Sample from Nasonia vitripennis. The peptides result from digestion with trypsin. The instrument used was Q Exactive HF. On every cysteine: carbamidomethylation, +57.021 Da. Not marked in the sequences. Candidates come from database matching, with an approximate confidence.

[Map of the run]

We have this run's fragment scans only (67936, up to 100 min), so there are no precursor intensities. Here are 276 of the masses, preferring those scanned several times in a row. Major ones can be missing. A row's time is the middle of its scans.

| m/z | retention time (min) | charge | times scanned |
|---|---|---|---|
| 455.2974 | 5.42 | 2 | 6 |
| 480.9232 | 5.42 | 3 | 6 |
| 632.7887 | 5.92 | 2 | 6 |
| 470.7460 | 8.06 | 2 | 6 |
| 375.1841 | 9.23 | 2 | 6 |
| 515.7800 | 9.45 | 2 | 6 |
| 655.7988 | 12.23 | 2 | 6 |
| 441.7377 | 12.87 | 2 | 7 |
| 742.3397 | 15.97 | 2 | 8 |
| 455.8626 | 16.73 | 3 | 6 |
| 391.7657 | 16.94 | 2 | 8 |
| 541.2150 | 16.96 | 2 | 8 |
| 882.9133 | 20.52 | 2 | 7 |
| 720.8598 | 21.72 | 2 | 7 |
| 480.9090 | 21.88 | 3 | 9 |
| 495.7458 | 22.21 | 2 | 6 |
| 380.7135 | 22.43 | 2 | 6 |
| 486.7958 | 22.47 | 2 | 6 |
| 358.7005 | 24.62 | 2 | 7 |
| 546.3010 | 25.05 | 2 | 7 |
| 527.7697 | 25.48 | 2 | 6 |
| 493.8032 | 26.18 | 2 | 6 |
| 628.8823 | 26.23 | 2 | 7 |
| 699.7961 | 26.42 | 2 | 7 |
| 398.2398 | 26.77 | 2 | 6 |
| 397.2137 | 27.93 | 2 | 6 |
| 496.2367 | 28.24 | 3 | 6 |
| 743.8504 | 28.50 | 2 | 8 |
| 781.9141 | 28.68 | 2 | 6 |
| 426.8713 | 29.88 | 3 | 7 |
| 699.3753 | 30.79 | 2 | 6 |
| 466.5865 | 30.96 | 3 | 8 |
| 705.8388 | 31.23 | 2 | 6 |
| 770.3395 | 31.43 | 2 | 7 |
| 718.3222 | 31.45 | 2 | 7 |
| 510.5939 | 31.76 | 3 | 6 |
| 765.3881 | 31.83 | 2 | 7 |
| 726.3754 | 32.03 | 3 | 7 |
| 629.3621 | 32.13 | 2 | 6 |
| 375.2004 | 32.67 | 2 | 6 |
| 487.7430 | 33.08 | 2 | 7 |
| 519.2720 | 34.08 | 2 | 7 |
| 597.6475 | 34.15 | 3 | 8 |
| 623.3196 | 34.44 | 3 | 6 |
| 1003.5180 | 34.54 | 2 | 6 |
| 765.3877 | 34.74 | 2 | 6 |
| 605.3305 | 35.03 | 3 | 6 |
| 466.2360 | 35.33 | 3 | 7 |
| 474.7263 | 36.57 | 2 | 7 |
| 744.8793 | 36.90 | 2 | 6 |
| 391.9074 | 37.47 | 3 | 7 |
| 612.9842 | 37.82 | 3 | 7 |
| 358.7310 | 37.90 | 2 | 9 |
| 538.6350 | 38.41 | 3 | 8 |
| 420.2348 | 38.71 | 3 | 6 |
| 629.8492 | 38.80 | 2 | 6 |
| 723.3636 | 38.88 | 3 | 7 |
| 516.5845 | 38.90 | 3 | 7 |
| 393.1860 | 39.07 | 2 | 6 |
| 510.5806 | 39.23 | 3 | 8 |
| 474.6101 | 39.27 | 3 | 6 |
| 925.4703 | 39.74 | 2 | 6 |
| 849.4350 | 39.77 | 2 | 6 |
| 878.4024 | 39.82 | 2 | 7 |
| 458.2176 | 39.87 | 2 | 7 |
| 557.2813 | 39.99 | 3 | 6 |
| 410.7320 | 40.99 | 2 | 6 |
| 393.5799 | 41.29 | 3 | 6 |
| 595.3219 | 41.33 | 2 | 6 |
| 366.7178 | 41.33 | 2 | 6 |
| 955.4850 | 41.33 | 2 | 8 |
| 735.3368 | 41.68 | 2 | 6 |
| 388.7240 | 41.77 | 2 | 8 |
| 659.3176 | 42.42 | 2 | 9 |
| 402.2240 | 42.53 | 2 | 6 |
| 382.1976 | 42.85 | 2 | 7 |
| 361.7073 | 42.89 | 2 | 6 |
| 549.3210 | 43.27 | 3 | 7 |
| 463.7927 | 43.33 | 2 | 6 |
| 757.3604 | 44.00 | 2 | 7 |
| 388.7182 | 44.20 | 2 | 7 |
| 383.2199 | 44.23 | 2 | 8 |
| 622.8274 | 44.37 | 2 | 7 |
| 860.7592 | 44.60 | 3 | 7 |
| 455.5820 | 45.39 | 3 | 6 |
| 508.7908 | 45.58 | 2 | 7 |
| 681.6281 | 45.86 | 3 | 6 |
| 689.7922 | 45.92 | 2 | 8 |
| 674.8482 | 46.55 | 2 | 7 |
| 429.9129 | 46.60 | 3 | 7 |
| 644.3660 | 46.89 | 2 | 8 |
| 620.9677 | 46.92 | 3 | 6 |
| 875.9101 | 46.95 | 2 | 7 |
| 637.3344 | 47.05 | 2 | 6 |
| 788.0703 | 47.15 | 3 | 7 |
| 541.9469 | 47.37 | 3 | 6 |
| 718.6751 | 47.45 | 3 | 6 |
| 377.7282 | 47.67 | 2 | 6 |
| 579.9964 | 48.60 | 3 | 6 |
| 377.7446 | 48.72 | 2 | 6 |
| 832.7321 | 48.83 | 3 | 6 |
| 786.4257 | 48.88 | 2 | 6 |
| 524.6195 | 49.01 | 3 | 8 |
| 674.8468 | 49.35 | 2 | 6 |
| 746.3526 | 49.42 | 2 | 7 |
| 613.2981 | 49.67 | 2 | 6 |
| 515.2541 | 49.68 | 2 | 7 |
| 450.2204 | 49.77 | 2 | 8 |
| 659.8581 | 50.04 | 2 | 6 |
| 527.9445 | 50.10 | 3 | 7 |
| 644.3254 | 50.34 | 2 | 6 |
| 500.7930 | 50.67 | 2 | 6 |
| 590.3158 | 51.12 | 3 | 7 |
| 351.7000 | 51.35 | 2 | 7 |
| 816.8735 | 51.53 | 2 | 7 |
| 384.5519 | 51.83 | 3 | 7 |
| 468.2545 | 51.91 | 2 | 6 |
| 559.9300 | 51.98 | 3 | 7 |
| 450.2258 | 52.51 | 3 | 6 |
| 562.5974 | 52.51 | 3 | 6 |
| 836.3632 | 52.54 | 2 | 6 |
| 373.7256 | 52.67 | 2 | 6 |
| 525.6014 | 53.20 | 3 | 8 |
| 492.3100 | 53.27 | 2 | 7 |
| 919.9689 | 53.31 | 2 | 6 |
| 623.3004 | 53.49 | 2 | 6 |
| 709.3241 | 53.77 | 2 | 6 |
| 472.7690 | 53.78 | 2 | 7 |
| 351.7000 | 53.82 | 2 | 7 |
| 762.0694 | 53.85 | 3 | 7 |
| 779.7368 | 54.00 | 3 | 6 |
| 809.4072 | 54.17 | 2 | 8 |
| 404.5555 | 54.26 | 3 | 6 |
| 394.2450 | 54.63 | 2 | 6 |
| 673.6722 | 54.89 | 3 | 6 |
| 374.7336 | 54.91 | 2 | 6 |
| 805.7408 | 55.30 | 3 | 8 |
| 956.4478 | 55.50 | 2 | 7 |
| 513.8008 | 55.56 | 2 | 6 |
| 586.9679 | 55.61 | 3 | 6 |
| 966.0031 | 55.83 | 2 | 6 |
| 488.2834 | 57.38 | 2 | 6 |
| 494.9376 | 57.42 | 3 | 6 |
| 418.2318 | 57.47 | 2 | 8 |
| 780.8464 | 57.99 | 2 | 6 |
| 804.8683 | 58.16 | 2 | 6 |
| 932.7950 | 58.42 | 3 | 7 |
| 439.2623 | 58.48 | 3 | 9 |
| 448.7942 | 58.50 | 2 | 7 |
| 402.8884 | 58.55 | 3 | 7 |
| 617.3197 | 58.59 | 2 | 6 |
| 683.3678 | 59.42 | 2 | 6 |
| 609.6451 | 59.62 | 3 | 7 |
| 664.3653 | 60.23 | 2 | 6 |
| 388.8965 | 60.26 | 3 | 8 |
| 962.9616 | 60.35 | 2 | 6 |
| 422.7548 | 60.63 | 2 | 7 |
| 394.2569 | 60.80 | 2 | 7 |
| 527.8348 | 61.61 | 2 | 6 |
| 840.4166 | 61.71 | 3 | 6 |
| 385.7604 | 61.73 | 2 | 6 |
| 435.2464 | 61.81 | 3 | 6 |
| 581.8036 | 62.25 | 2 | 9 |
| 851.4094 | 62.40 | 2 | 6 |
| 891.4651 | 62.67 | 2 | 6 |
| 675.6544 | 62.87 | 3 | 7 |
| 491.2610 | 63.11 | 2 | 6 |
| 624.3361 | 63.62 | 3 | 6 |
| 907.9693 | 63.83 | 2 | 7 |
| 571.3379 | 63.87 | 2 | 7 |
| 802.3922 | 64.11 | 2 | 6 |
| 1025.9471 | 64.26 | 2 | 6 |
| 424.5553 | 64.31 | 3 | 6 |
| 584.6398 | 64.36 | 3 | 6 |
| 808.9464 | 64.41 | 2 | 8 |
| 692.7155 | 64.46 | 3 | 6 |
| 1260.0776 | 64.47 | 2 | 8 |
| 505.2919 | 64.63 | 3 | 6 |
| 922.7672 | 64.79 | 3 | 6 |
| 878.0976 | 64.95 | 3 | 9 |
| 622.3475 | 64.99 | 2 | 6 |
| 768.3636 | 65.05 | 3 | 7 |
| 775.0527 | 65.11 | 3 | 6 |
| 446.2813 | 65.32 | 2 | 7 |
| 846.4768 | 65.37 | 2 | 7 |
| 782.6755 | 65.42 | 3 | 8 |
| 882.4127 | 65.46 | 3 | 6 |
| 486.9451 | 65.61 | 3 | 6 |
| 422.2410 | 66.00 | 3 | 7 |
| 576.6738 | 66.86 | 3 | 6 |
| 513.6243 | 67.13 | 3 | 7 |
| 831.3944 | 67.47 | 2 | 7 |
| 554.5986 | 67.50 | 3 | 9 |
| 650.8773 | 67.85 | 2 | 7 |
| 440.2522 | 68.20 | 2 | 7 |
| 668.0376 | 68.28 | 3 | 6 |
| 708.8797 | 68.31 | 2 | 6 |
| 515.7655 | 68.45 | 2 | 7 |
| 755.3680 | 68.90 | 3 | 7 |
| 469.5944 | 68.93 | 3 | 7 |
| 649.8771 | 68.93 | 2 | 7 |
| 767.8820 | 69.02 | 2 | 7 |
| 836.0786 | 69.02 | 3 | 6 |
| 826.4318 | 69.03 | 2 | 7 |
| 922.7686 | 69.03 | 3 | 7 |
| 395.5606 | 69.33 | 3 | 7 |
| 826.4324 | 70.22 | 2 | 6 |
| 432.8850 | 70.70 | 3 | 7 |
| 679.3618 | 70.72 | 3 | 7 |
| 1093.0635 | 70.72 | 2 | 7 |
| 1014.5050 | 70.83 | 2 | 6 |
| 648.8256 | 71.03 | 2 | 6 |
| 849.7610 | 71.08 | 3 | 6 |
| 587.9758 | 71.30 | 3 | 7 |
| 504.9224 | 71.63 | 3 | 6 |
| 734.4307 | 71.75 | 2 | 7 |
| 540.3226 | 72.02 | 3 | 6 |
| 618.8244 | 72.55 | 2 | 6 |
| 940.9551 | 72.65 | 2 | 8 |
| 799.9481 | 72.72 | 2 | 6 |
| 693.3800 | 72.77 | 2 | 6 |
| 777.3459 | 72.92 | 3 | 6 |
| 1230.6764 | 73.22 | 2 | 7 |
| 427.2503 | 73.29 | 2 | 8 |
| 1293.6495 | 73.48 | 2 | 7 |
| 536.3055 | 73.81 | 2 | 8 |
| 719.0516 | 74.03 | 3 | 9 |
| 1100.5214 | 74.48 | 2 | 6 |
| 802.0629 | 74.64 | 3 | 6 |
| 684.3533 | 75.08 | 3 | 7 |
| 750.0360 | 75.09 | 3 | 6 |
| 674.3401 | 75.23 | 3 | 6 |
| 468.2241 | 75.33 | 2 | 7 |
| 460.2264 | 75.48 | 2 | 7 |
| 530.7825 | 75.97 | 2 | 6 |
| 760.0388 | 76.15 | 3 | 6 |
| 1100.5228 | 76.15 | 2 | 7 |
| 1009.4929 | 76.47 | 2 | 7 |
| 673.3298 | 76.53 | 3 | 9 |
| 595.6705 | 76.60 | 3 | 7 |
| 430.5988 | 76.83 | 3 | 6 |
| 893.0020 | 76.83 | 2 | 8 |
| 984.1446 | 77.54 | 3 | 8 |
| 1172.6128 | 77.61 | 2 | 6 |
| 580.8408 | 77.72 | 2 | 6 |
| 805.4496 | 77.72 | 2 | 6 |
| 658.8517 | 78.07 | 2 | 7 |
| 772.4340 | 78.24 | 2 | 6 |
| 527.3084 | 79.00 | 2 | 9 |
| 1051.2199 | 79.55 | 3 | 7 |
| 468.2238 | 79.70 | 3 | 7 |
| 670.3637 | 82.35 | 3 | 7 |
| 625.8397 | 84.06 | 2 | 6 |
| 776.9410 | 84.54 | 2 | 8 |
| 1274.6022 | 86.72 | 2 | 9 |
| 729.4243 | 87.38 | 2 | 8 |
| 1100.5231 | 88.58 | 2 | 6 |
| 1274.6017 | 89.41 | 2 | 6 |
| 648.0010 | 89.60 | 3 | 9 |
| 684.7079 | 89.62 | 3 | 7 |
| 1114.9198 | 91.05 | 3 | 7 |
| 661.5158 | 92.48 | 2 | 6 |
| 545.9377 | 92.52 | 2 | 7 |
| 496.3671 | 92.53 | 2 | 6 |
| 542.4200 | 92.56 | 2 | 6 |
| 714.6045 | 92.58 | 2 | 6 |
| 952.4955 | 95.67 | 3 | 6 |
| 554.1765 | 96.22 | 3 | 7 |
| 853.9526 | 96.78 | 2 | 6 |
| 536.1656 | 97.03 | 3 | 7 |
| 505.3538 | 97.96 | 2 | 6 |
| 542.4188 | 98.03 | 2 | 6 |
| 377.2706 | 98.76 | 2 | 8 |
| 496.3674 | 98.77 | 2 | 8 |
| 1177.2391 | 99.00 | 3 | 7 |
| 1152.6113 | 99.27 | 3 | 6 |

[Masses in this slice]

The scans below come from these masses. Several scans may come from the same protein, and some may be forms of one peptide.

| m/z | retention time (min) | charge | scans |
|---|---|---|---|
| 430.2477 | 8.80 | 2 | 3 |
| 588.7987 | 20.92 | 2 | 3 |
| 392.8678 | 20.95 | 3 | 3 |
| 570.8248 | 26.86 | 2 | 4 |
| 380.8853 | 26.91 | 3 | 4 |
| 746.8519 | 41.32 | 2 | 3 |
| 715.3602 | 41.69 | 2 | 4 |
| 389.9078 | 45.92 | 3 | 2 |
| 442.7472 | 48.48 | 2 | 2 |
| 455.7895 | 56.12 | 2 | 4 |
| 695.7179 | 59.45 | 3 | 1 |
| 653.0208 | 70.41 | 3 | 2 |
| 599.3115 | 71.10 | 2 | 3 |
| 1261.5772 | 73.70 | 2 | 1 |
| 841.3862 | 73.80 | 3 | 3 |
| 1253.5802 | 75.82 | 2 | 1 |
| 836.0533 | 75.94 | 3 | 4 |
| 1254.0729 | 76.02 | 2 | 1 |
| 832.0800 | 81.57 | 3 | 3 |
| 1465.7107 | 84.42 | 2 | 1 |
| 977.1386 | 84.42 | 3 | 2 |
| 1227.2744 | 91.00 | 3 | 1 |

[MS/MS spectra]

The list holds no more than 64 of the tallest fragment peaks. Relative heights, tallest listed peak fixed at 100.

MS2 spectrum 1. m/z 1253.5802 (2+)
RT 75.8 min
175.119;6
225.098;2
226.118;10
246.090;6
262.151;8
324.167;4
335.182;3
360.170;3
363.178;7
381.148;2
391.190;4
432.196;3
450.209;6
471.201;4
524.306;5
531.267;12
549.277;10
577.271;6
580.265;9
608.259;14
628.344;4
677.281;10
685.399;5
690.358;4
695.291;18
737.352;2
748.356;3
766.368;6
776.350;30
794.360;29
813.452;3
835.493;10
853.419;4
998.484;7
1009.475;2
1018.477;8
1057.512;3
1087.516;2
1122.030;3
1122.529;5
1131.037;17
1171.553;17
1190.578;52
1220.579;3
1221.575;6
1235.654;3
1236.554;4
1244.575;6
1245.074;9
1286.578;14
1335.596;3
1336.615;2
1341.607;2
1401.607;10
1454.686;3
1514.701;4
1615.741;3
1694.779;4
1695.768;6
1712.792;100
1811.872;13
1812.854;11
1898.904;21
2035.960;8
Fragment annotation:
mz,ion
175.119,y1 +R
262.151,y2 +S
391.190,y3 +E
577.271,y4 +W
690.358,y5 +L
853.419,y6 +Y
1057.512,y8 +GF
1171.553,y9 +N
1286.578,y10 +D
1401.607,y11 +D
1514.701,y12 +I
1615.741,y13 +T
1712.792,y14 +P
1811.872,y15 +V
1898.904,y16 +S
2035.960,y17 +H
1018.477,y17 2+
1131.037,y19 2+ +PQ
246.090,b2 +MN
471.201,b4 +PQ
608.259,b5 +H
695.291,b6 +S
794.360,b7 +V
1220.579,b11
1335.596,b12 +D
1694.779,y14-H2O
1695.768,y14-NH3
1009.475,y17-H2O 2+
1122.030,y19-H2O 2+
1122.529,y19-NH3 2+
677.281,b6-H2O
776.350,b7-H2O
580.265,a5
766.368,a7
1244.575,p-H2O 2+
225.098,internal HS
226.118,internal PQ
324.167,internal HSV
363.178,internal PQH
450.209,internal PQHS
549.277,internal PQHSV
1245.074,p-H2O 2+ isotope
Best match: MNPQHSVPTIDDNGFYLWESR
Conf.: 0.99
Protein: Uncharacterized protein (100114423, A0A7M6UDL5)

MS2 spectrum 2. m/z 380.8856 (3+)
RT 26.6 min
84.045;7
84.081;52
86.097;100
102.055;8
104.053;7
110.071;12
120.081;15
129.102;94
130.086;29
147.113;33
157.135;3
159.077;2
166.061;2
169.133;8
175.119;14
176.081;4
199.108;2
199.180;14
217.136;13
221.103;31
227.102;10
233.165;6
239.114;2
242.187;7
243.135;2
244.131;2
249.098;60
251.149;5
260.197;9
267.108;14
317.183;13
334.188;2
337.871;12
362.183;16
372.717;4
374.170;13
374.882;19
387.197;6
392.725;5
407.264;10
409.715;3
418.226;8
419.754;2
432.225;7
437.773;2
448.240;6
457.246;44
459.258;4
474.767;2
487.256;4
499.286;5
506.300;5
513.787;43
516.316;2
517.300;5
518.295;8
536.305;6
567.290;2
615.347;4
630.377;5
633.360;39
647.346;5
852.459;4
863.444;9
Fragment annotation:
mz,ion
147.113,y1 +K
260.197,y2 +I
407.264,y3 +F
536.305,y4 +E
633.360,y5 +P
317.183,y5 2+
437.773,y7 2+ +LK
506.300,y8 2+ +H
337.871,y8 3+
267.108,b2 +EH
129.102,y1-H2O
130.086,y1-NH3
242.187,y2-H2O
518.295,y4-H2O
615.347,y5-H2O
372.717,y6-NH3 2+
249.098,b2-H2O
362.183,b3-H2O
863.444,b7-H2O
432.225,b7-H2O 2+
102.055,a1
239.114,a2
374.882,p-H2O 3+
199.108,internal PE-CO
227.102,internal PE
251.149,internal HL
374.170,internal PEF
487.256,internal PEFI
84.045,immonium E-H2O
84.081,immonium K-NH3
86.097,immonium L/I
110.071,immonium H
120.081,immonium F
Best match: EHLKPEFIK
Conf.: 0.99
Protein: Uncharacterized protein (100114423, A0A7M6UDL5)

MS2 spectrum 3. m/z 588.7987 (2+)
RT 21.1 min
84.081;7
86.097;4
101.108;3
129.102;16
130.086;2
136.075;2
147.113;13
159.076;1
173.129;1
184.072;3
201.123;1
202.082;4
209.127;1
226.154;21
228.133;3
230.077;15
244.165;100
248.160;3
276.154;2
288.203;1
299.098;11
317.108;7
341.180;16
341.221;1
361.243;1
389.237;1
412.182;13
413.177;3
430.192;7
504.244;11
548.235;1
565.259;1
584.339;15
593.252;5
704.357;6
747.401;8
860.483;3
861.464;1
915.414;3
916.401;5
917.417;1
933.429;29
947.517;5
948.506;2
Fragment annotation:
mz,ion
147.113,y1 +K
244.165,y2 +P
584.339,y5 +PKD
747.401,y6 +Y
860.483,y7 +L
947.517,y8 +S
230.077,b2 +ND
317.108,b3 +S
430.192,b4 +L
593.252,b5 +Y
933.429,b8 +PKD
129.102,y1-H2O
130.086,y1-NH3
226.154,y2-H2O
341.180,y3-H2O
299.098,b3-H2O
412.182,b4-H2O
915.414,b8-H2O
916.401,b8-NH3
202.082,a2
565.259,a5
173.129,internal SL-CO
201.123,internal SL
504.244,internal YPKD
84.081,immonium K-NH3
86.097,immonium L/I
101.108,immonium K
136.075,immonium Y
Best match: NDSLYPKDPK
Conf.: 0.99
Protein: Uncharacterized protein (100114423, A0A7M6UDL5)

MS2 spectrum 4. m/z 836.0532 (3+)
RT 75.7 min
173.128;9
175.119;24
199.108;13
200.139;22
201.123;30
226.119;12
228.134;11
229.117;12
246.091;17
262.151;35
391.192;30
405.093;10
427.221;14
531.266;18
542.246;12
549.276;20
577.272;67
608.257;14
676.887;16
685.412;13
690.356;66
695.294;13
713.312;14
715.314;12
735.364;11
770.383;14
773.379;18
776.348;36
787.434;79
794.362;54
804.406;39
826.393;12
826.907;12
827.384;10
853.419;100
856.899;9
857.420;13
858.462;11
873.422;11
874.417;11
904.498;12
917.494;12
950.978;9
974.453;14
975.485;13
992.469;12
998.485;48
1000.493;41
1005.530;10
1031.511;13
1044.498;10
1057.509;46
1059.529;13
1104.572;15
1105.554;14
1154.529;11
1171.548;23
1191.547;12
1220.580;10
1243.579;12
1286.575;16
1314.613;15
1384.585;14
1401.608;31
Same neutral mass as scan 1, at another charge and at about the same time. The peaks in common include that scan's y3, y4, y5, y6, y8, y9, y10 and y11.
Fragment annotation:
mz,ion
175.119,y1 +R
262.151,y2 +S
391.192,y3 +E
577.272,y4 +W
690.356,y5 +L
853.419,y6 +Y
1000.493,y7 +F
1057.509,y8 +G
1171.548,y9 +N
1286.575,y10 +D
1401.608,y11 +D
856.899,y14 2+ +PTI
246.091,b2 +MN
608.257,b5 +PQH
695.294,b6 +S
794.362,b7 +V
992.469,b9 +PT
1105.554,b10 +I
1220.580,b11 +D
1154.529,y9-NH3
1384.585,y11-NH3
776.348,b7-H2O
974.453,b9-H2O
199.108,internal PT
201.123,internal ID-CO
226.119,internal PQ
229.117,internal ID
427.221,internal PTID
542.246,internal PTIDD
549.276,internal PQHSV
Best match: MNPQHSVPTIDDNGFYLWESR
Conf.: 0.99
Protein: Uncharacterized protein (100114423, A0A7M6UDL5)

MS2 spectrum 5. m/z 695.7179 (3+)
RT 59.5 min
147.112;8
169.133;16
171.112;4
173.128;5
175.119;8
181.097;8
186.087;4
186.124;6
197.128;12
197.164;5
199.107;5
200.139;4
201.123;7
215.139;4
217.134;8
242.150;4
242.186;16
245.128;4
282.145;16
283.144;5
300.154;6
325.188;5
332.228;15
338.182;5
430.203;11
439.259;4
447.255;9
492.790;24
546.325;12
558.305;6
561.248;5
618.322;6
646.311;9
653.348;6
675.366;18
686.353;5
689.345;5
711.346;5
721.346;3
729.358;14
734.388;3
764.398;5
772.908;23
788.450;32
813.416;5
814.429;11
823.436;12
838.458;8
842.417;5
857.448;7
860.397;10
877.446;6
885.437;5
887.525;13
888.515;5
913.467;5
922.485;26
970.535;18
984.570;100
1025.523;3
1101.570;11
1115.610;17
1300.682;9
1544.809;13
Fragment annotation:
mz,ion
147.112,y1 +K
332.228,y3 +GK
447.255,y4 +D
546.325,y5 +V
675.366,y6 +E
338.182,y6 2+
788.450,y7 +L
887.525,y8 +V
984.570,y9 +P
492.790,y9 2+
1115.610,y10 +M
558.305,y10 2+
1300.682,y12 +GQ
1544.809,y14 +PF
772.908,y14 2+
823.436,y15 2+ +T
922.485,y17 2+ +PT
242.186,b2 +IK
970.535,b9
1101.570,b10 +M
764.398,y14-NH3 2+
814.429,y15-H2O 2+
913.467,y17-H2O 2+
169.133,internal PV-CO
171.112,internal PT-CO
181.097,internal PT-H2O
186.087,internal GQ
186.124,internal GK
197.128,internal PV
199.107,internal PT
217.134,internal PF-CO
245.128,internal PF
282.145,internal PTT-H2O
300.154,internal PTT
561.248,internal PFGQM
653.348,internal PVLEVD
Best match: IKPTTPFGQMPVLEVDGKK
Conf.: 0.99
Protein: glutathione transferase (100115470, A0A7M7TEH3)

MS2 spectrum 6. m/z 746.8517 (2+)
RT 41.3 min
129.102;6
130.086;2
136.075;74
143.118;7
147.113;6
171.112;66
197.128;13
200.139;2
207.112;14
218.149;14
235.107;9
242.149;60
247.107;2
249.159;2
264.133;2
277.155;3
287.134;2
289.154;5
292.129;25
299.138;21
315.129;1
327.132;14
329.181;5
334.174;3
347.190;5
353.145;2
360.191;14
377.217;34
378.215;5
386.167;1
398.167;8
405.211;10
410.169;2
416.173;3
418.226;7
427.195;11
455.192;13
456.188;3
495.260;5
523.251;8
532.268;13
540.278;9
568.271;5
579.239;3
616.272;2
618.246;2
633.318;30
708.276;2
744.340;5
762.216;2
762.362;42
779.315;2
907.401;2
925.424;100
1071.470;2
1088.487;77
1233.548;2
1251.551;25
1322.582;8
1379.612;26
Fragment annotation:
mz,ion
147.113,y1 +K
218.149,y2 +A
347.190,y3 +E
418.226,y4 +A
532.268,y5 +N
633.318,y6 +T
762.362,y7 +E
925.424,y8 +Y
1088.487,y9 +Y
1251.551,y10 +Y
1322.582,y11 +A
1379.612,y12 +G
171.112,b2 +IG
242.149,b3 +A
405.211,b4 +Y
568.271,b5 +Y
129.102,y1-H2O
130.086,y1-NH3
200.139,y2-H2O
329.181,y3-H2O
1071.470,y9-NH3
1233.548,y10-H2O
143.118,a2
377.217,a4
540.278,a5
207.112,internal AY-CO
235.107,internal AY
287.134,internal TNA
292.129,internal GAY
299.138,internal YY-CO
315.129,internal NAE
327.132,internal YY
386.167,internal NAEA
398.167,internal AYY
416.173,internal ETNA
455.192,internal GAYY
136.075,immonium Y
Best match: IGAYYYETNAEAK
Conf.: 0.99
Protein: glutathione transferase (100115470, A0A7M7TEH3)

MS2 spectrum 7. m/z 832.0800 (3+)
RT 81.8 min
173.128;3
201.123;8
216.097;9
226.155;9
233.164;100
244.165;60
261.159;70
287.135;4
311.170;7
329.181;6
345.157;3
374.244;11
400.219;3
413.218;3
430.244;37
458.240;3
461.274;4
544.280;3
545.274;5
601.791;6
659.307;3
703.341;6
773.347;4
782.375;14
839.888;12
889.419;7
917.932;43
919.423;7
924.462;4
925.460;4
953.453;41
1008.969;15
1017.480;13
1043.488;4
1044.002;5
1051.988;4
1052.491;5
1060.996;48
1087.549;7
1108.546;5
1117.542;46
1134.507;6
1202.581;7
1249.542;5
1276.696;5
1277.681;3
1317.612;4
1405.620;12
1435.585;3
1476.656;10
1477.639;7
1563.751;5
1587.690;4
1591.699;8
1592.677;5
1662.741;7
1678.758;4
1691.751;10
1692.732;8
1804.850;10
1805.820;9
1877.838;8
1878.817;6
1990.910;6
Fragment annotation:
mz,ion
244.165,y2 +PK
430.244,y3 +W
545.274,y4 +D
703.341,y6 +SA
1087.549,y9 +RVE
544.280,y9 2+
1202.581,y10 +D
601.791,y10 2+
1317.612,y11 +D
659.307,y11 2+
782.375,y13 2+ +FV
1678.758,y14 +D
839.888,y14 2+
889.419,y15 2+ +V
917.932,y16 2+ +G
953.453,y17 2+ +A
1017.480,y18 2+ +Q
1060.996,y19 2+ +S
1117.542,y20 2+ +L
261.159,b2 +FI
374.244,b3 +L
461.274,b4 +S
226.155,y2-H2O
413.218,y3-NH3
1008.969,y18-NH3 2+
1051.988,y19-H2O 2+
1052.491,y19-NH3 2+
233.164,a2
173.128,internal LS-CO
201.123,internal LS
216.097,internal SQ
287.135,internal SQA
311.170,internal LSQ-H2O
329.181,internal LSQ
400.219,internal LSQA
Best match: FILSQAGVDFVDDRVESADWPK
Conf.: 0.99
Protein: glutathione transferase (100115470, A0A7M7TEH3)

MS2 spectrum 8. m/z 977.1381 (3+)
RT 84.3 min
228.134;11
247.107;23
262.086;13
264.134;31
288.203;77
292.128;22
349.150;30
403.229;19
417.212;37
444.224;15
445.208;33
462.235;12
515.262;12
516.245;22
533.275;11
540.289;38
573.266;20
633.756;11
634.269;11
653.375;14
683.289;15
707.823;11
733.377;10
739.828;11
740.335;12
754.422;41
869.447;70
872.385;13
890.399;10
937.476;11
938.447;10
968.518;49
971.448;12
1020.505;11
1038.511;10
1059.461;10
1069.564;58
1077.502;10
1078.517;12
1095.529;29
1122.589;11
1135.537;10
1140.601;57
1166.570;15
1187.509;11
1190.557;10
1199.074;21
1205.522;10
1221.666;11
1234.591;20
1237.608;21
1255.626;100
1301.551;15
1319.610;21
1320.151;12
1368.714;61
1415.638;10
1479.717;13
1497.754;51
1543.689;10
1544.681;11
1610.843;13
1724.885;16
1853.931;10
Fragment annotation:
mz,ion
288.203,y2 +LR
403.229,y3 +D
540.289,y4 +H
653.375,y5 +I
754.422,y6 +T
869.447,y7 +D
968.518,y8 +V
1069.564,y9 +T
1140.601,y10 +A
1255.626,y11 +D
1368.714,y12 +I
1497.754,y13 +E
1610.843,y14 +L
1724.885,y15 +N
1853.931,y16 +E
1020.505,y17 2+ +W
1199.074,y21 2+
1234.591,y22 2+ +A
292.128,b2 +QY
349.150,b3 +G
462.235,b4 +L
533.275,b5 +A
890.399,b9
1205.522,b11 +WE
1122.589,y10-H2O
1237.608,y11-H2O
1190.557,y21-NH3 2+
444.224,b4-H2O
445.208,b4-NH3
515.262,b5-H2O
516.245,b5-NH3
573.266,b6-NH3
872.385,b9-H2O
1059.461,b10-NH3
1187.509,b11-H2O
1301.551,b12-H2O
1415.638,b13-NH3
1543.689,b14-H2O
1544.681,b14-NH3
264.134,a2
228.134,internal NL
Best match: QYGLAGANDWENLEIDATVDTIHDLR
Conf.: 0.99
Protein: glutathione transferase (100115470, A0A7M7TEH3)

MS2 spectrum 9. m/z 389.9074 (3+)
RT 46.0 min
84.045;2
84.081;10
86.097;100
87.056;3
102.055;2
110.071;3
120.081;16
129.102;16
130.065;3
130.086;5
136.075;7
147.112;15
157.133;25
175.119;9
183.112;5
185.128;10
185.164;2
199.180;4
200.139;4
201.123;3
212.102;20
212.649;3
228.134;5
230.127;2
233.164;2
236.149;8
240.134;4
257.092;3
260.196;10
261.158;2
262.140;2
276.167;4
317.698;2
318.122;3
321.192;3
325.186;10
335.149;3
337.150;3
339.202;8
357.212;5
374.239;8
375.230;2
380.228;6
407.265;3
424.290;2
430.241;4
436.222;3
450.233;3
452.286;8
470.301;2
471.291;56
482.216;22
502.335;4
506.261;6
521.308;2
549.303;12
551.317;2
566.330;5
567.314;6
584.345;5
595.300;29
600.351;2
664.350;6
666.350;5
Fragment annotation:
mz,ion
147.112,y1 +K
260.196,y2 +I
374.239,y3 +N
471.291,y4 +P
236.149,y4 2+
357.212,b3 +EKV
470.301,b4 +L
129.102,y1-H2O
130.086,y1-NH3
240.134,b2-H2O
339.202,b3-H2O
452.286,b4-H2O
566.330,b5-H2O
567.314,b5-NH3
102.055,a1
200.139,internal LN-CO
212.102,internal PN
228.134,internal LN
325.186,internal NLP
84.045,immonium E-H2O
84.081,immonium K-NH3
86.097,immonium L/I
87.056,immonium N
Best match: EKVLNLPNIK
Conf.: 0.99
Protein: glutathione transferase (100115470, A0A7M7TEH3)

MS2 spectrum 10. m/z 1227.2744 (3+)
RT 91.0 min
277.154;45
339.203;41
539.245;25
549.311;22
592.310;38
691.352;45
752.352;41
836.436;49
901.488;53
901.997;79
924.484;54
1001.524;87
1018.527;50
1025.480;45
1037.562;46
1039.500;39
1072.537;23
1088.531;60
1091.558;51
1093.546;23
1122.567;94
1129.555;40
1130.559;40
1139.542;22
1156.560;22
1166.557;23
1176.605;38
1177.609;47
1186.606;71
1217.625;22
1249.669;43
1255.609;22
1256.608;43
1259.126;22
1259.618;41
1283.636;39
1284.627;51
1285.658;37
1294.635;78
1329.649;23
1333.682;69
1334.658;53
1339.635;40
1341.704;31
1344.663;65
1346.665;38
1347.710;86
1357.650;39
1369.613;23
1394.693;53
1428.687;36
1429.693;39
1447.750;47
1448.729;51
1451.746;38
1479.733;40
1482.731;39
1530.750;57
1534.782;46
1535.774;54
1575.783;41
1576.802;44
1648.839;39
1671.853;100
Fragment annotation:
mz,ion
1001.524,y9
1186.606,y12 +GGA
1333.682,y13 +F
1671.853,y16 +PQI
836.436,y16 2+
1130.559,y20 2+
1428.687,y25 2+
277.154,b2 +LY
539.245,b4 +FD
691.352,b6-H2O
1329.649,b11-H2O
339.203,internal PQI
Best match: LYFDLGLYQSFADYFYPQIFGGAPADSDKLQK as its M+2 isotope
Conf.: 0.90
Protein: Uncharacterized protein (100114423, A0A7M6UDL5)

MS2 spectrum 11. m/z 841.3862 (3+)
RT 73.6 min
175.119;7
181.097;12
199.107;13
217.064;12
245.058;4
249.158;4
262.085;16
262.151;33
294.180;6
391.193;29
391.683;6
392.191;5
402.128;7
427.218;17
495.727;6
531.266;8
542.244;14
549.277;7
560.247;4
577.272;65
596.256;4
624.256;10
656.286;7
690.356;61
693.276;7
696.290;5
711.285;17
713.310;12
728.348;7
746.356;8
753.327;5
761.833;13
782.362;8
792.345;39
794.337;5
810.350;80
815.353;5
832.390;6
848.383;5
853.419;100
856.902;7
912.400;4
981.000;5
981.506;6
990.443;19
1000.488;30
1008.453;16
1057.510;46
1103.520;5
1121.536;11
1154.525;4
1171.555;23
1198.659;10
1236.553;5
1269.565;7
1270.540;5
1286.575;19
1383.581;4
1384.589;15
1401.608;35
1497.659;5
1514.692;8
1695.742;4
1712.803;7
Against scan 1, this peptide measures about 15.99 Da heavier. Recurring here: scan 1's y5, y6, y8, y9, y10, y11, y12 and y14. Shifted by that mass: that scan's b2 to 262.085, b5 to 624.256, b6 to 711.285, b7 to 810.350, b11 to 1236.553.
Fragment annotation:
mz,ion
175.119,y1 +R
262.151,y2 +S
391.193,y3 +E
577.272,y4 +W
690.356,y5 +L
853.419,y6 +Y
427.218,y6 2+
1000.488,y7 +F
1057.510,y8 +G
1171.555,y9 +N
1286.575,y10 +D
1401.608,y11 +D
1514.692,y12 +I
1712.803,y14 +PT
856.902,y14 2+
262.085,b2 +M[Oxidation]N
624.256,b5 +PQH
711.285,b6 +S
810.350,b7 +V
1008.453,b9 +PT
1121.536,b10 +I
1236.553,b11 +D
761.833,b14 2+ +DNG
560.247,y4-NH3
1154.525,y9-NH3
1269.565,y10-NH3
1383.581,y11-H2O
1384.589,y11-NH3
1497.659,y12-NH3
1695.742,y14-NH3
848.383,y14-NH3 2+
245.058,b2-NH3
693.276,b6-H2O
746.356,b7-CH4SO
792.345,b7-H2O
990.443,b9-H2O
495.727,b9-H2O 2+
1103.520,b10-H2O
753.327,b14-NH3 2+
596.256,a5
782.362,a7
181.097,internal PT-H2O
199.107,internal PT
402.128,internal DDNG
542.244,internal PTIDD
549.277,internal PQHSV
656.286,internal PTIDDN
Best match: M[Oxidation]NPQHSVPTIDDNGFYLWESR
Conf.: 0.99
Protein: Uncharacterized protein (100114423, A0A7M6UDL5)

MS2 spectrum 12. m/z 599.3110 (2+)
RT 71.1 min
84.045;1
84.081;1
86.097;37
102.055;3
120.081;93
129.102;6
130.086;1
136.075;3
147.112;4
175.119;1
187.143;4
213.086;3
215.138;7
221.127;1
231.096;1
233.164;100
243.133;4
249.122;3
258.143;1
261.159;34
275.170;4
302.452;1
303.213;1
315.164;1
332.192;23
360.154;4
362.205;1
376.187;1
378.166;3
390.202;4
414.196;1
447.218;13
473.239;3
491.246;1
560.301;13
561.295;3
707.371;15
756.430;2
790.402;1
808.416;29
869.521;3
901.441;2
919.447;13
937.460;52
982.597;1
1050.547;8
Fragment annotation:
mz,ion
147.112,y1 +K
275.170,y2 +Q
332.192,y3 +G
447.218,y4 +D
560.301,y5 +L
707.371,y6 +F
808.416,y7 +T
937.460,y8 +E
1050.547,y9 +L
261.159,b2 +FL
390.202,b3 +E
491.246,b4 +T
129.102,y1-H2O
130.086,y1-NH3
258.143,y2-NH3
315.164,y3-NH3
790.402,y7-H2O
919.447,y8-H2O
473.239,b4-H2O
233.164,a2
362.205,a3
213.086,internal ET-H2O
215.138,internal LE-CO
221.127,internal TF-CO
231.096,internal ET
243.133,internal LE
249.122,internal TF
360.154,internal ETF-H2O
376.187,internal FLD
378.166,internal ETF
414.196,internal LDGQ
84.045,immonium E-H2O
84.081,immonium K-NH3
86.097,immonium L/I
102.055,immonium E
120.081,immonium F
Best match: FLETFLDGQK
Conf.: 0.99
Protein: Uncharacterized protein (100114423, A0A7M6UDL5)

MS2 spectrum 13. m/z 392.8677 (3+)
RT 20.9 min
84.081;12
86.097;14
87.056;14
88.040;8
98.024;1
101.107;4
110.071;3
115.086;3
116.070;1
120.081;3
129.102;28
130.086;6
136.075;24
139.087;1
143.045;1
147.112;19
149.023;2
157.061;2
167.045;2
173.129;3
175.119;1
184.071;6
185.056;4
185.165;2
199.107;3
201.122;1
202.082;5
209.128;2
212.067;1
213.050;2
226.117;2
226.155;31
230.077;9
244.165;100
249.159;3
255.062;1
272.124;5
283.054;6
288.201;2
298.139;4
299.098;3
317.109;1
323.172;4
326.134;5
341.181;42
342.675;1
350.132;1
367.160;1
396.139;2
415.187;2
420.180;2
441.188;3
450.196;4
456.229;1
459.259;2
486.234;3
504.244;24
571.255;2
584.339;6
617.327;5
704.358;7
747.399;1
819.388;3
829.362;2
Same neutral mass as scan 3, at another charge and at about the same time. Shared peaks include scan 3's b2, b3, y1, y2, y5 and y6.
Fragment annotation:
mz,ion
147.112,y1 +K
244.165,y2 +P
584.339,y5 +PKD
747.399,y6 +Y
230.077,b2 +ND
317.109,b3 +S
129.102,y1-H2O
130.086,y1-NH3
226.155,y2-H2O
341.181,y3-H2O
212.067,b2-H2O
213.050,b2-NH3
299.098,b3-H2O
87.056,a1
202.082,a2
173.129,internal SL-CO
201.122,internal SL
504.244,internal YPKD
84.081,immonium K-NH3
86.097,immonium L/I
88.040,immonium D
101.107,immonium K
136.075,immonium Y
Best match: NDSLYPKDPK
Conf.: 0.99
Protein: Uncharacterized protein (100114423, A0A7M6UDL5)

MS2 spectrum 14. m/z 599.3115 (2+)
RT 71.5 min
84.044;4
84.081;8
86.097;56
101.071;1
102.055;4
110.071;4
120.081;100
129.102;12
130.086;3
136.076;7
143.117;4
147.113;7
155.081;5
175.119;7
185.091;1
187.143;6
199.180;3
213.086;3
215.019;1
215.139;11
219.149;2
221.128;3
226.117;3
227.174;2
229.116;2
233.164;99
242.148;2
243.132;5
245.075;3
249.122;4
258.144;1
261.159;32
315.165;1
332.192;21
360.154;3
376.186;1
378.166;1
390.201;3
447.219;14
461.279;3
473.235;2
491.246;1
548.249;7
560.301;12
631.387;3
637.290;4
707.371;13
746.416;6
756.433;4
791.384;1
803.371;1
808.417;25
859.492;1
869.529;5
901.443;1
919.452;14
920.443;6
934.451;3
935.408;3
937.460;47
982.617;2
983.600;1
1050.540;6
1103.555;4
The same precursor as scan 12 and at about the same time. The peaks in common include scan 12's y1, y3, y4, y5, y6, y7, y8 and y9.
Fragment annotation:
mz,ion
147.113,y1 +K
332.192,y3 +GQ
447.219,y4 +D
560.301,y5 +L
707.371,y6 +F
808.417,y7 +T
937.460,y8 +E
1050.540,y9 +L
261.159,b2 +FL
390.201,b3 +E
491.246,b4 +T
129.102,y1-H2O
130.086,y1-NH3
258.144,y2-NH3
315.165,y3-NH3
791.384,y7-NH3
919.452,y8-H2O
473.235,b4-H2O
233.164,a2
215.139,internal LE-CO
221.128,internal TF-CO
229.116,internal LD
243.132,internal LE
249.122,internal TF
360.154,internal ETF-H2O
376.186,internal FLD
378.166,internal ETF
84.044,immonium E-H2O
84.081,immonium K-NH3
86.097,immonium L/I
101.071,immonium Q
102.055,immonium E
120.081,immonium F
Best match: FLETFLDGQK
Conf.: 0.99
Protein: Uncharacterized protein (100114423, A0A7M6UDL5)

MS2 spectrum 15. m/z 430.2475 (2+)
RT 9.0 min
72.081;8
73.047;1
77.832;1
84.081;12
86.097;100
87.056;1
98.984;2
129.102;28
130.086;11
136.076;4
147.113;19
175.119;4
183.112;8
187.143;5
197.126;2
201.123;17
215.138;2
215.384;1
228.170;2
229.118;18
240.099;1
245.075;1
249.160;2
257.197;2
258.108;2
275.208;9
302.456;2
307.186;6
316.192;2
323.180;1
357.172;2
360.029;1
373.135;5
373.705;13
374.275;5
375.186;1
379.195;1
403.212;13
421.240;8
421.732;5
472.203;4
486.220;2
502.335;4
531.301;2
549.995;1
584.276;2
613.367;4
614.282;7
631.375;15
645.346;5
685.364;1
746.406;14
Fragment annotation:
mz,ion
147.113,y1 +K
275.208,y2 +K
374.275,y3 +V
502.335,y4 +Q
631.375,y5 +E
316.192,y5 2+
746.406,y6 +D
373.705,y6 2+
229.118,b2 +LD
486.220,b4 +EQ
129.102,y1-H2O
130.086,y1-NH3
257.197,y2-H2O
613.367,y5-H2O
307.186,y5-H2O 2+
201.123,a2
421.240,p-H2O 2+
421.732,p-NH3 2+
228.170,internal VK
240.099,internal EQ-H2O
245.075,internal DE
258.108,internal EQ
373.135,internal DEQ
472.203,internal DEQV
72.081,immonium V
84.081,immonium K-NH3
86.097,immonium L/I
Best match: LDEQVKK
Conf.: 0.99
Protein: glutathione transferase (100115470, A0A7M7TEH3)

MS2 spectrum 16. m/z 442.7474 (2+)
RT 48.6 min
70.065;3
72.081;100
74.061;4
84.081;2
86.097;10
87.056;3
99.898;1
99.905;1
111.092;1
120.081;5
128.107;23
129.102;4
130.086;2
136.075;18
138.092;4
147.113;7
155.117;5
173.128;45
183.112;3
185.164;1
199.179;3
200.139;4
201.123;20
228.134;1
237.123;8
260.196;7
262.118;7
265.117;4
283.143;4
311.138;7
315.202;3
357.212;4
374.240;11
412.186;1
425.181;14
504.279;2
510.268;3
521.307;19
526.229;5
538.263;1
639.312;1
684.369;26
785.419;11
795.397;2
Fragment annotation:
mz,ion
147.113,y1 +K
260.196,y2 +I
374.240,y3 +N
521.307,y4 +F
684.369,y5 +Y
785.419,y6 +T
201.123,b2 +VT
129.102,y1-H2O
130.086,y1-NH3
357.212,y3-NH3
504.279,y4-NH3
183.112,b2-H2O
173.128,a2
200.139,internal NI-CO
228.134,internal NI
237.123,internal TY-CO
262.118,internal FN
265.117,internal TY
283.143,internal YF-CO
311.138,internal YF
412.186,internal TYF
425.181,internal YFN
526.229,internal TYFN
538.263,internal YFNI
72.081,immonium V
74.061,immonium T
84.081,immonium K-NH3
86.097,immonium L/I
87.056,immonium N
120.081,immonium F
136.075,immonium Y
Best match: VTYFNIK
Conf.: 0.99
Protein: glutathione transferase (100115470, A0A7M7TEH3)

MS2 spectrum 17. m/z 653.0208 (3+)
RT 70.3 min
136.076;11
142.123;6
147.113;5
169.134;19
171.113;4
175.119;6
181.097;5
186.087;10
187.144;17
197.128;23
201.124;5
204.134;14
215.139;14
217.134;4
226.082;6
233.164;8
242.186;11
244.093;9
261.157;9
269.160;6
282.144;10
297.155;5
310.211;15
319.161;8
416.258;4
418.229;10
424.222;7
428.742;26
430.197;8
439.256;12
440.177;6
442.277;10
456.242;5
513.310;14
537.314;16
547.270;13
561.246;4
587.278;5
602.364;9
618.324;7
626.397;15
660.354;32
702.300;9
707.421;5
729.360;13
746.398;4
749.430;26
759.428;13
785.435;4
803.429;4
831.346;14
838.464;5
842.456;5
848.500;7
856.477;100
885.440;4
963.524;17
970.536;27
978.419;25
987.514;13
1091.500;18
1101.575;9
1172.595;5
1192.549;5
Compared with scan 5, this peptide measures about 128.09 Da lighter. Recurring here: scan 5's b2, b9, b10 and y1. Moved by the same mass: that scan's y3 to 204.134 (y2 here), y4 to 319.161 (y3 here), y5 to 418.229 (y4 here), y6 to 547.270 (y5 here), y7 to 660.354 (y6 here).
Fragment annotation:
mz,ion
147.113,y1 +K
204.134,y2 +G
319.161,y3 +D
418.229,y4 +V
547.270,y5 +E
660.354,y6 +L
759.428,y7 +V
856.477,y8 +P
428.742,y8 2+
987.514,y9 +M
1172.595,y11 +GQ
242.186,b2 +IK
970.536,b9
1101.575,b10 +M
838.464,y8-H2O
310.211,internal PVL
439.256,internal PVLE
561.246,internal PFGQM
Best match: IKPTTPFGQMPVLEVDGK
Conf.: 0.99
Protein: glutathione transferase (100115470, A0A7M7TEH3)

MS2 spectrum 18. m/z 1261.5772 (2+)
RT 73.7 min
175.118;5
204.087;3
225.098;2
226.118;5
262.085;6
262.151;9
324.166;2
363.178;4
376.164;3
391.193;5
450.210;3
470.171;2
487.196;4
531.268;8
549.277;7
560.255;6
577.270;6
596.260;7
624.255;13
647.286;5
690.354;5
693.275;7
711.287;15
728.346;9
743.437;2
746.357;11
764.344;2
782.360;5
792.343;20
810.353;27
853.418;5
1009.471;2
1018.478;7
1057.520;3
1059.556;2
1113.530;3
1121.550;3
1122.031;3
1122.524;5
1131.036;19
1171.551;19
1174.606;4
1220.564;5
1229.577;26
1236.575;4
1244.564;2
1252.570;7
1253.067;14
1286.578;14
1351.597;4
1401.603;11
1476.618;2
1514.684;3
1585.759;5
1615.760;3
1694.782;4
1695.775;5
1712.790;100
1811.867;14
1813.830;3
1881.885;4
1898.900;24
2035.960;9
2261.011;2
The same neutral mass as scan 11, in a different charge state and at about the same time. Recurring here: scan 11's y5, y6, y8, y9, y10, y11, y12 and y14.
Fragment annotation:
mz,ion
175.118,y1 +R
262.151,y2 +S
391.193,y3 +E
577.270,y4 +W
690.354,y5 +L
853.418,y6 +Y
1057.520,y8 +GF
1171.551,y9 +N
1286.578,y10 +D
1401.603,y11 +D
1514.684,y12 +I
1712.790,y14 +PT
1811.867,y15 +V
1898.900,y16 +S
2035.960,y17 +H
1018.478,y17 2+
1131.036,y19 2+ +PQ
262.085,b2 +M[Oxidation]N
487.196,b4 +PQ
624.255,b5 +H
711.287,b6 +S
810.353,b7 +V
1121.550,b10 +PTI
1236.575,b11 +D
1351.597,b12 +D
2261.011,b19
1694.782,y14-H2O
1695.775,y14-NH3
1881.885,y16-NH3
1009.471,y17-H2O 2+
1122.031,y19-H2O 2+
1122.524,y19-NH3 2+
470.171,b4-NH3
560.255,b5-CH4SO
647.286,b6-CH4SO
693.275,b6-H2O
746.357,b7-CH4SO
792.343,b7-H2O
596.260,a5
782.360,a7
1229.577,p-CH4SO 2+
1252.570,p-H2O 2+
1253.067,p-NH3 2+
225.098,internal HS
226.118,internal PQ
324.166,internal HSV
363.178,internal PQH
450.210,internal PQHS
549.277,internal PQHSV
Best match: M[Oxidation]NPQHSVPTIDDNGFYLWESR
Conf.: 0.99
Protein: Uncharacterized protein (100114423, A0A7M6UDL5)

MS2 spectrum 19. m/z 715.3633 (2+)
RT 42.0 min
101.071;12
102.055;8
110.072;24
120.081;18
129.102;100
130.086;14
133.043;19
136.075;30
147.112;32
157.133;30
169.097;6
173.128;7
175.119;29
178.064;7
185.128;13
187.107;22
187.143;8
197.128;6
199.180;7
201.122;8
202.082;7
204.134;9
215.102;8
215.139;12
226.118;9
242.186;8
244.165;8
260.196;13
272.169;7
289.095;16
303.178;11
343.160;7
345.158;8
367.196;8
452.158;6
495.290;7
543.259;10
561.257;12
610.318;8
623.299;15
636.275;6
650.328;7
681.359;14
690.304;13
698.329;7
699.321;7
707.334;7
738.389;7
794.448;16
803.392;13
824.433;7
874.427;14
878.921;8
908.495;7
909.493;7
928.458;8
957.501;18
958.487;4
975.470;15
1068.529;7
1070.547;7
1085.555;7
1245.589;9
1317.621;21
Fragment annotation:
mz,ion
147.112,y1 +K
204.134,y2 +G
367.196,y3 +Y
495.290,y4 +K
610.318,y5 +D
681.359,y6 +A
957.501,y8 +YL
1085.555,y9 +Q
1245.589,y10 +C
623.299,y10 2+
185.128,b2 +AI
345.158,b3 +C
636.275,b5 +QY
129.102,y1-H2O
130.086,y1-NH3
187.107,y2-NH3
1068.529,y9-NH3
157.133,a2
452.158,internal CQY
101.071,immonium Q
133.043,immonium C(cam)
136.075,immonium Y
Best match: AICQYLADKYGK
Conf.: 0.99
Protein: Uncharacterized protein (100114423, A0A7M6UDL5)

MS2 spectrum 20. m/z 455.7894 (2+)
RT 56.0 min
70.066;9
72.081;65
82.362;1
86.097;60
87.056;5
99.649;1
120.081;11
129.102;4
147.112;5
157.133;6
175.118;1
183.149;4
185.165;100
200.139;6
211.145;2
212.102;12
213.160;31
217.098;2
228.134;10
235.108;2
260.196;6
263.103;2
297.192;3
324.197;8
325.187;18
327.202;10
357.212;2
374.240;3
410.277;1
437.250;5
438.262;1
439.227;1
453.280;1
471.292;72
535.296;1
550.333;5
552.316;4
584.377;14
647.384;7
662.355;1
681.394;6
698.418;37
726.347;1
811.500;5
Against scan 9, the neutral mass is about 257.14 Da lighter. The peaks in common include scan 9's y1, y2, y3 and y4. Moved by the same mass: scan 9's b4 to 213.160 (b2 here).
Fragment annotation:
mz,ion
147.112,y1 +K
260.196,y2 +I
374.240,y3 +N
471.292,y4 +P
584.377,y5 +L
698.418,y6 +N
811.500,y7 +L
213.160,b2 +VL
327.202,b3 +N
129.102,y1-H2O
357.212,y3-NH3
453.280,y4-H2O
681.394,y6-NH3
185.165,a2
183.149,internal LP-CO
200.139,internal LN-CO
211.145,internal LP
212.102,internal PN
228.134,internal LN
325.187,internal NLP
439.227,internal NLPN
70.066,immonium P
72.081,immonium V
86.097,immonium L/I
87.056,immonium N
Best match: VLNLPNIK
Conf.: 0.99
Protein: glutathione transferase (100115470, A0A7M7TEH3)

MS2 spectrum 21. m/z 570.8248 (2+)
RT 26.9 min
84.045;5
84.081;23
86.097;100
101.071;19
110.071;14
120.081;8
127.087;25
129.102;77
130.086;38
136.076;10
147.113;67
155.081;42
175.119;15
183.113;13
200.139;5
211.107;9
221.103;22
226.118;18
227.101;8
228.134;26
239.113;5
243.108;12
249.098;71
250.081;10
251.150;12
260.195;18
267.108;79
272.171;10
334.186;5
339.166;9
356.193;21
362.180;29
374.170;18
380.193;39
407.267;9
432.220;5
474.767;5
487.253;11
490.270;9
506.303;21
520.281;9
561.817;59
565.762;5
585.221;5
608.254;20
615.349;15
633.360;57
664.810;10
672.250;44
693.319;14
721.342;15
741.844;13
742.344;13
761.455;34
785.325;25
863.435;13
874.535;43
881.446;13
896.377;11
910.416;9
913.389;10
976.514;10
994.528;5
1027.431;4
The same neutral mass as scan 2, at another charge and at about the same time. Shared peaks include scan 2's b2, y1, y2, y3, y5 and y8 2+.
Fragment annotation:
mz,ion
147.113,y1 +K
260.195,y2 +I
407.267,y3 +F
633.360,y5 +PE
761.455,y6 +K
874.535,y7 +L
506.303,y8 2+ +H
267.108,b2 +EH
380.193,b3 +L
881.446,b7
994.528,b8 +I
129.102,y1-H2O
130.086,y1-NH3
615.349,y5-H2O
249.098,b2-H2O
362.180,b3-H2O
863.435,b7-H2O
432.220,b7-H2O 2+
976.514,b8-H2O
239.113,a2
561.817,p-H2O 2+
227.101,internal PE
251.150,internal HL
374.170,internal PEF
487.253,internal PEFI
84.045,immonium E-H2O
84.081,immonium K-NH3
86.097,immonium L/I
110.071,immonium H
120.081,immonium F
Best match: EHLKPEFIK
Conf.: 0.99
Protein: Uncharacterized protein (100114423, A0A7M6UDL5)
Probable co-eluting peptide: INQISCM[Oxidation]MK [z=2] - b2 228.134, b3 356.193, y4 585.221, y5 672.250, y7 913.389, y8 1027.431

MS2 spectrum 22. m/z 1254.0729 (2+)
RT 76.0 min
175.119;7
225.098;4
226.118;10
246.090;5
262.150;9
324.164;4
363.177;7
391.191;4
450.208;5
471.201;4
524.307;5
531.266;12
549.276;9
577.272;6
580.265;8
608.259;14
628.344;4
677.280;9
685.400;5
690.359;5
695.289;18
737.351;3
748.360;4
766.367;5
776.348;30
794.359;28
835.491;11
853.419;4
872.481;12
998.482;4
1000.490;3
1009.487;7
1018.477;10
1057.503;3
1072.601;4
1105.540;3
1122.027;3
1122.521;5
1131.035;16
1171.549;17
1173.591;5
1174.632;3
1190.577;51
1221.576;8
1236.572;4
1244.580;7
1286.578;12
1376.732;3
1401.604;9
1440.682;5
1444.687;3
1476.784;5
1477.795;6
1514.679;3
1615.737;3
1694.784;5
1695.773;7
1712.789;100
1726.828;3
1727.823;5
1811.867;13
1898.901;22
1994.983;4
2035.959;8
Fragment annotation:
mz,ion
175.119,y1 +R
262.150,y2 +S
391.191,y3 +E
577.272,y4 +W
690.359,y5 +L
853.419,y6 +Y
1000.490,y7 +F
1057.503,y8 +G
1171.549,y9 +N
1286.578,y10 +D
1401.604,y11 +D
1514.679,y12 +I
1615.737,y13 +T
1712.789,y14 +P
1811.867,y15 +V
1898.901,y16 +S
2035.959,y17 +H
1018.477,y17 2+
1131.035,y19 2+ +PQ
246.090,b2 +MN
471.201,b4 +PQ
608.259,b5 +H
695.289,b6 +S
794.359,b7 +V
1105.540,b10 +PTI
1694.784,y14-H2O
1695.773,y14-NH3
1122.027,y19-H2O 2+
1122.521,y19-NH3 2+
677.280,b6-H2O
776.348,b7-H2O
580.265,a5
766.367,a7
1244.580,p-H2O 2+
225.098,internal HS
226.118,internal PQ
324.164,internal HSV
363.177,internal PQH
450.208,internal PQHS
549.276,internal PQHSV
Best match: MNPQHSVPTIDDNGFYLWESR as its M+1 isotope
Conf.: 0.99
Protein: Uncharacterized protein (100114423, A0A7M6UDL5)

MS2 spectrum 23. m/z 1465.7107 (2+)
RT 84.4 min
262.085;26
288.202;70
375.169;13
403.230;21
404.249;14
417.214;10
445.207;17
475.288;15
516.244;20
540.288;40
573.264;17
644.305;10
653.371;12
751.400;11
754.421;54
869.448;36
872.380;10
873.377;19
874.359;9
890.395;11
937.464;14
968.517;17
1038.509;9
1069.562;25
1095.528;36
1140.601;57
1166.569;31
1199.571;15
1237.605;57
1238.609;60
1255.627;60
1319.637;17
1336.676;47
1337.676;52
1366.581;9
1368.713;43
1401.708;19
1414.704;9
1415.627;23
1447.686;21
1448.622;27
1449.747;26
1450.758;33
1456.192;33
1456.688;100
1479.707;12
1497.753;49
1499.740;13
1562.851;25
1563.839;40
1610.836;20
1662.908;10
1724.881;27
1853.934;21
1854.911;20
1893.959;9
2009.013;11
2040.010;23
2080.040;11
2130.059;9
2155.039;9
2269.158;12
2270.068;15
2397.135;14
Fragment annotation:
mz,ion
288.202,y2 +LR
403.230,y3 +D
540.288,y4 +H
653.371,y5 +I
754.421,y6 +T
869.448,y7 +D
968.517,y8 +V
1069.562,y9 +T
1140.601,y10 +A
1255.627,y11 +D
1368.713,y12 +I
1497.753,y13 +E
1610.836,y14 +L
1724.881,y15 +N
1853.934,y16 +E
2040.010,y17 +W
2155.039,y18 +D
2397.135,y21 +GAN
1319.637,y24 2+ +GLA
890.395,b9
1237.605,y11-H2O
1238.609,y11-NH3
445.207,b4-NH3
516.244,b5-NH3
573.264,b6-NH3
644.305,b7-NH3
873.377,b9-NH3
1415.627,b13-NH3
1456.192,p-H2O 2+
1456.688,p-NH3 2+
Best match: QYGLAGANDWENLEIDATVDTIHDLR as its M+1 isotope
Conf.: 0.98
Protein: glutathione transferase (100115470, A0A7M7TEH3)

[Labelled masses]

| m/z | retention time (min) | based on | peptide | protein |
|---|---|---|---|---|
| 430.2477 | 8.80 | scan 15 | LDEQVKK | glutathione transferase (A0A7M7TEH3) |
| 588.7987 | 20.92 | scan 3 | NDSLYPKDPK | Uncharacterized protein (A0A7M6UDL5) |
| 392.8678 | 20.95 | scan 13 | NDSLYPKDPK | Uncharacterized protein (A0A7M6UDL5) |
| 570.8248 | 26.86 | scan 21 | EHLKPEFIK | Uncharacterized protein (A0A7M6UDL5) |
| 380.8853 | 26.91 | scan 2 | EHLKPEFIK | Uncharacterized protein (A0A7M6UDL5) |
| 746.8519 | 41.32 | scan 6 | IGAYYYETNAEAK | glutathione transferase (A0A7M7TEH3) |
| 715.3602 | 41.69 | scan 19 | AICQYLADKYGK | Uncharacterized protein (A0A7M6UDL5) |
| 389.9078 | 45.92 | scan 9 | EKVLNLPNIK | glutathione transferase (A0A7M7TEH3) |
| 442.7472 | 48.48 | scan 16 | VTYFNIK | glutathione transferase (A0A7M7TEH3) |
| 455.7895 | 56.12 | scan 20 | VLNLPNIK | glutathione transferase (A0A7M7TEH3) |
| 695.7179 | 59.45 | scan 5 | IKPTTPFGQMPVLEVDGKK | glutathione transferase (A0A7M7TEH3) |
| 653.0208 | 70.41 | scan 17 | IKPTTPFGQMPVLEVDGK | glutathione transferase (A0A7M7TEH3) |
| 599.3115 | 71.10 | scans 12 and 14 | FLETFLDGQK | Uncharacterized protein (A0A7M6UDL5) |
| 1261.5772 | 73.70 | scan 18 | M[Oxidation]NPQHSVPTIDDNGFYLWESR | Uncharacterized protein (A0A7M6UDL5) |
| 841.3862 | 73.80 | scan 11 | M[Oxidation]NPQHSVPTIDDNGFYLWESR | Uncharacterized protein (A0A7M6UDL5) |
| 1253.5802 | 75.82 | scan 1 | MNPQHSVPTIDDNGFYLWESR | Uncharacterized protein (A0A7M6UDL5) |
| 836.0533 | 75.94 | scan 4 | MNPQHSVPTIDDNGFYLWESR | Uncharacterized protein (A0A7M6UDL5) |
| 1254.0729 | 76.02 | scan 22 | MNPQHSVPTIDDNGFYLWESR as its M+1 isotope | Uncharacterized protein (A0A7M6UDL5) |
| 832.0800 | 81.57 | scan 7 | FILSQAGVDFVDDRVESADWPK | glutathione transferase (A0A7M7TEH3) |
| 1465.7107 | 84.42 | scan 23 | QYGLAGANDWENLEIDATVDTIHDLR as its M+1 isotope | glutathione transferase (A0A7M7TEH3) |
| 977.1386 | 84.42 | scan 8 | QYGLAGANDWENLEIDATVDTIHDLR | glutathione transferase (A0A7M7TEH3) |
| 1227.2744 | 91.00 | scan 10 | LYFDLGLYQSFADYFYPQIFGGAPADSDKLQK as its M+2 isotope | Uncharacterized protein (A0A7M6UDL5) |

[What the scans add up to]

- Scans 1, 2, 3, 4, 10, 11, 12, 13, 14, 18, 19, 21 and 22: 6 peptides of Uncharacterized protein (100114423, A0A7M6UDL5). These scans cover residues 39-90, 99-130 and 137-146 of its 215 residues.
- Scans 5, 6, 7, 8, 9, 15, 16, 17, 20 and 23: 9 peptides of glutathione transferase (100115470, A0A7M7TEH3). These scans cover residues 6-12, 20-60, 74-99, 102-114, 132-138 and 182-191 of its 202 residues.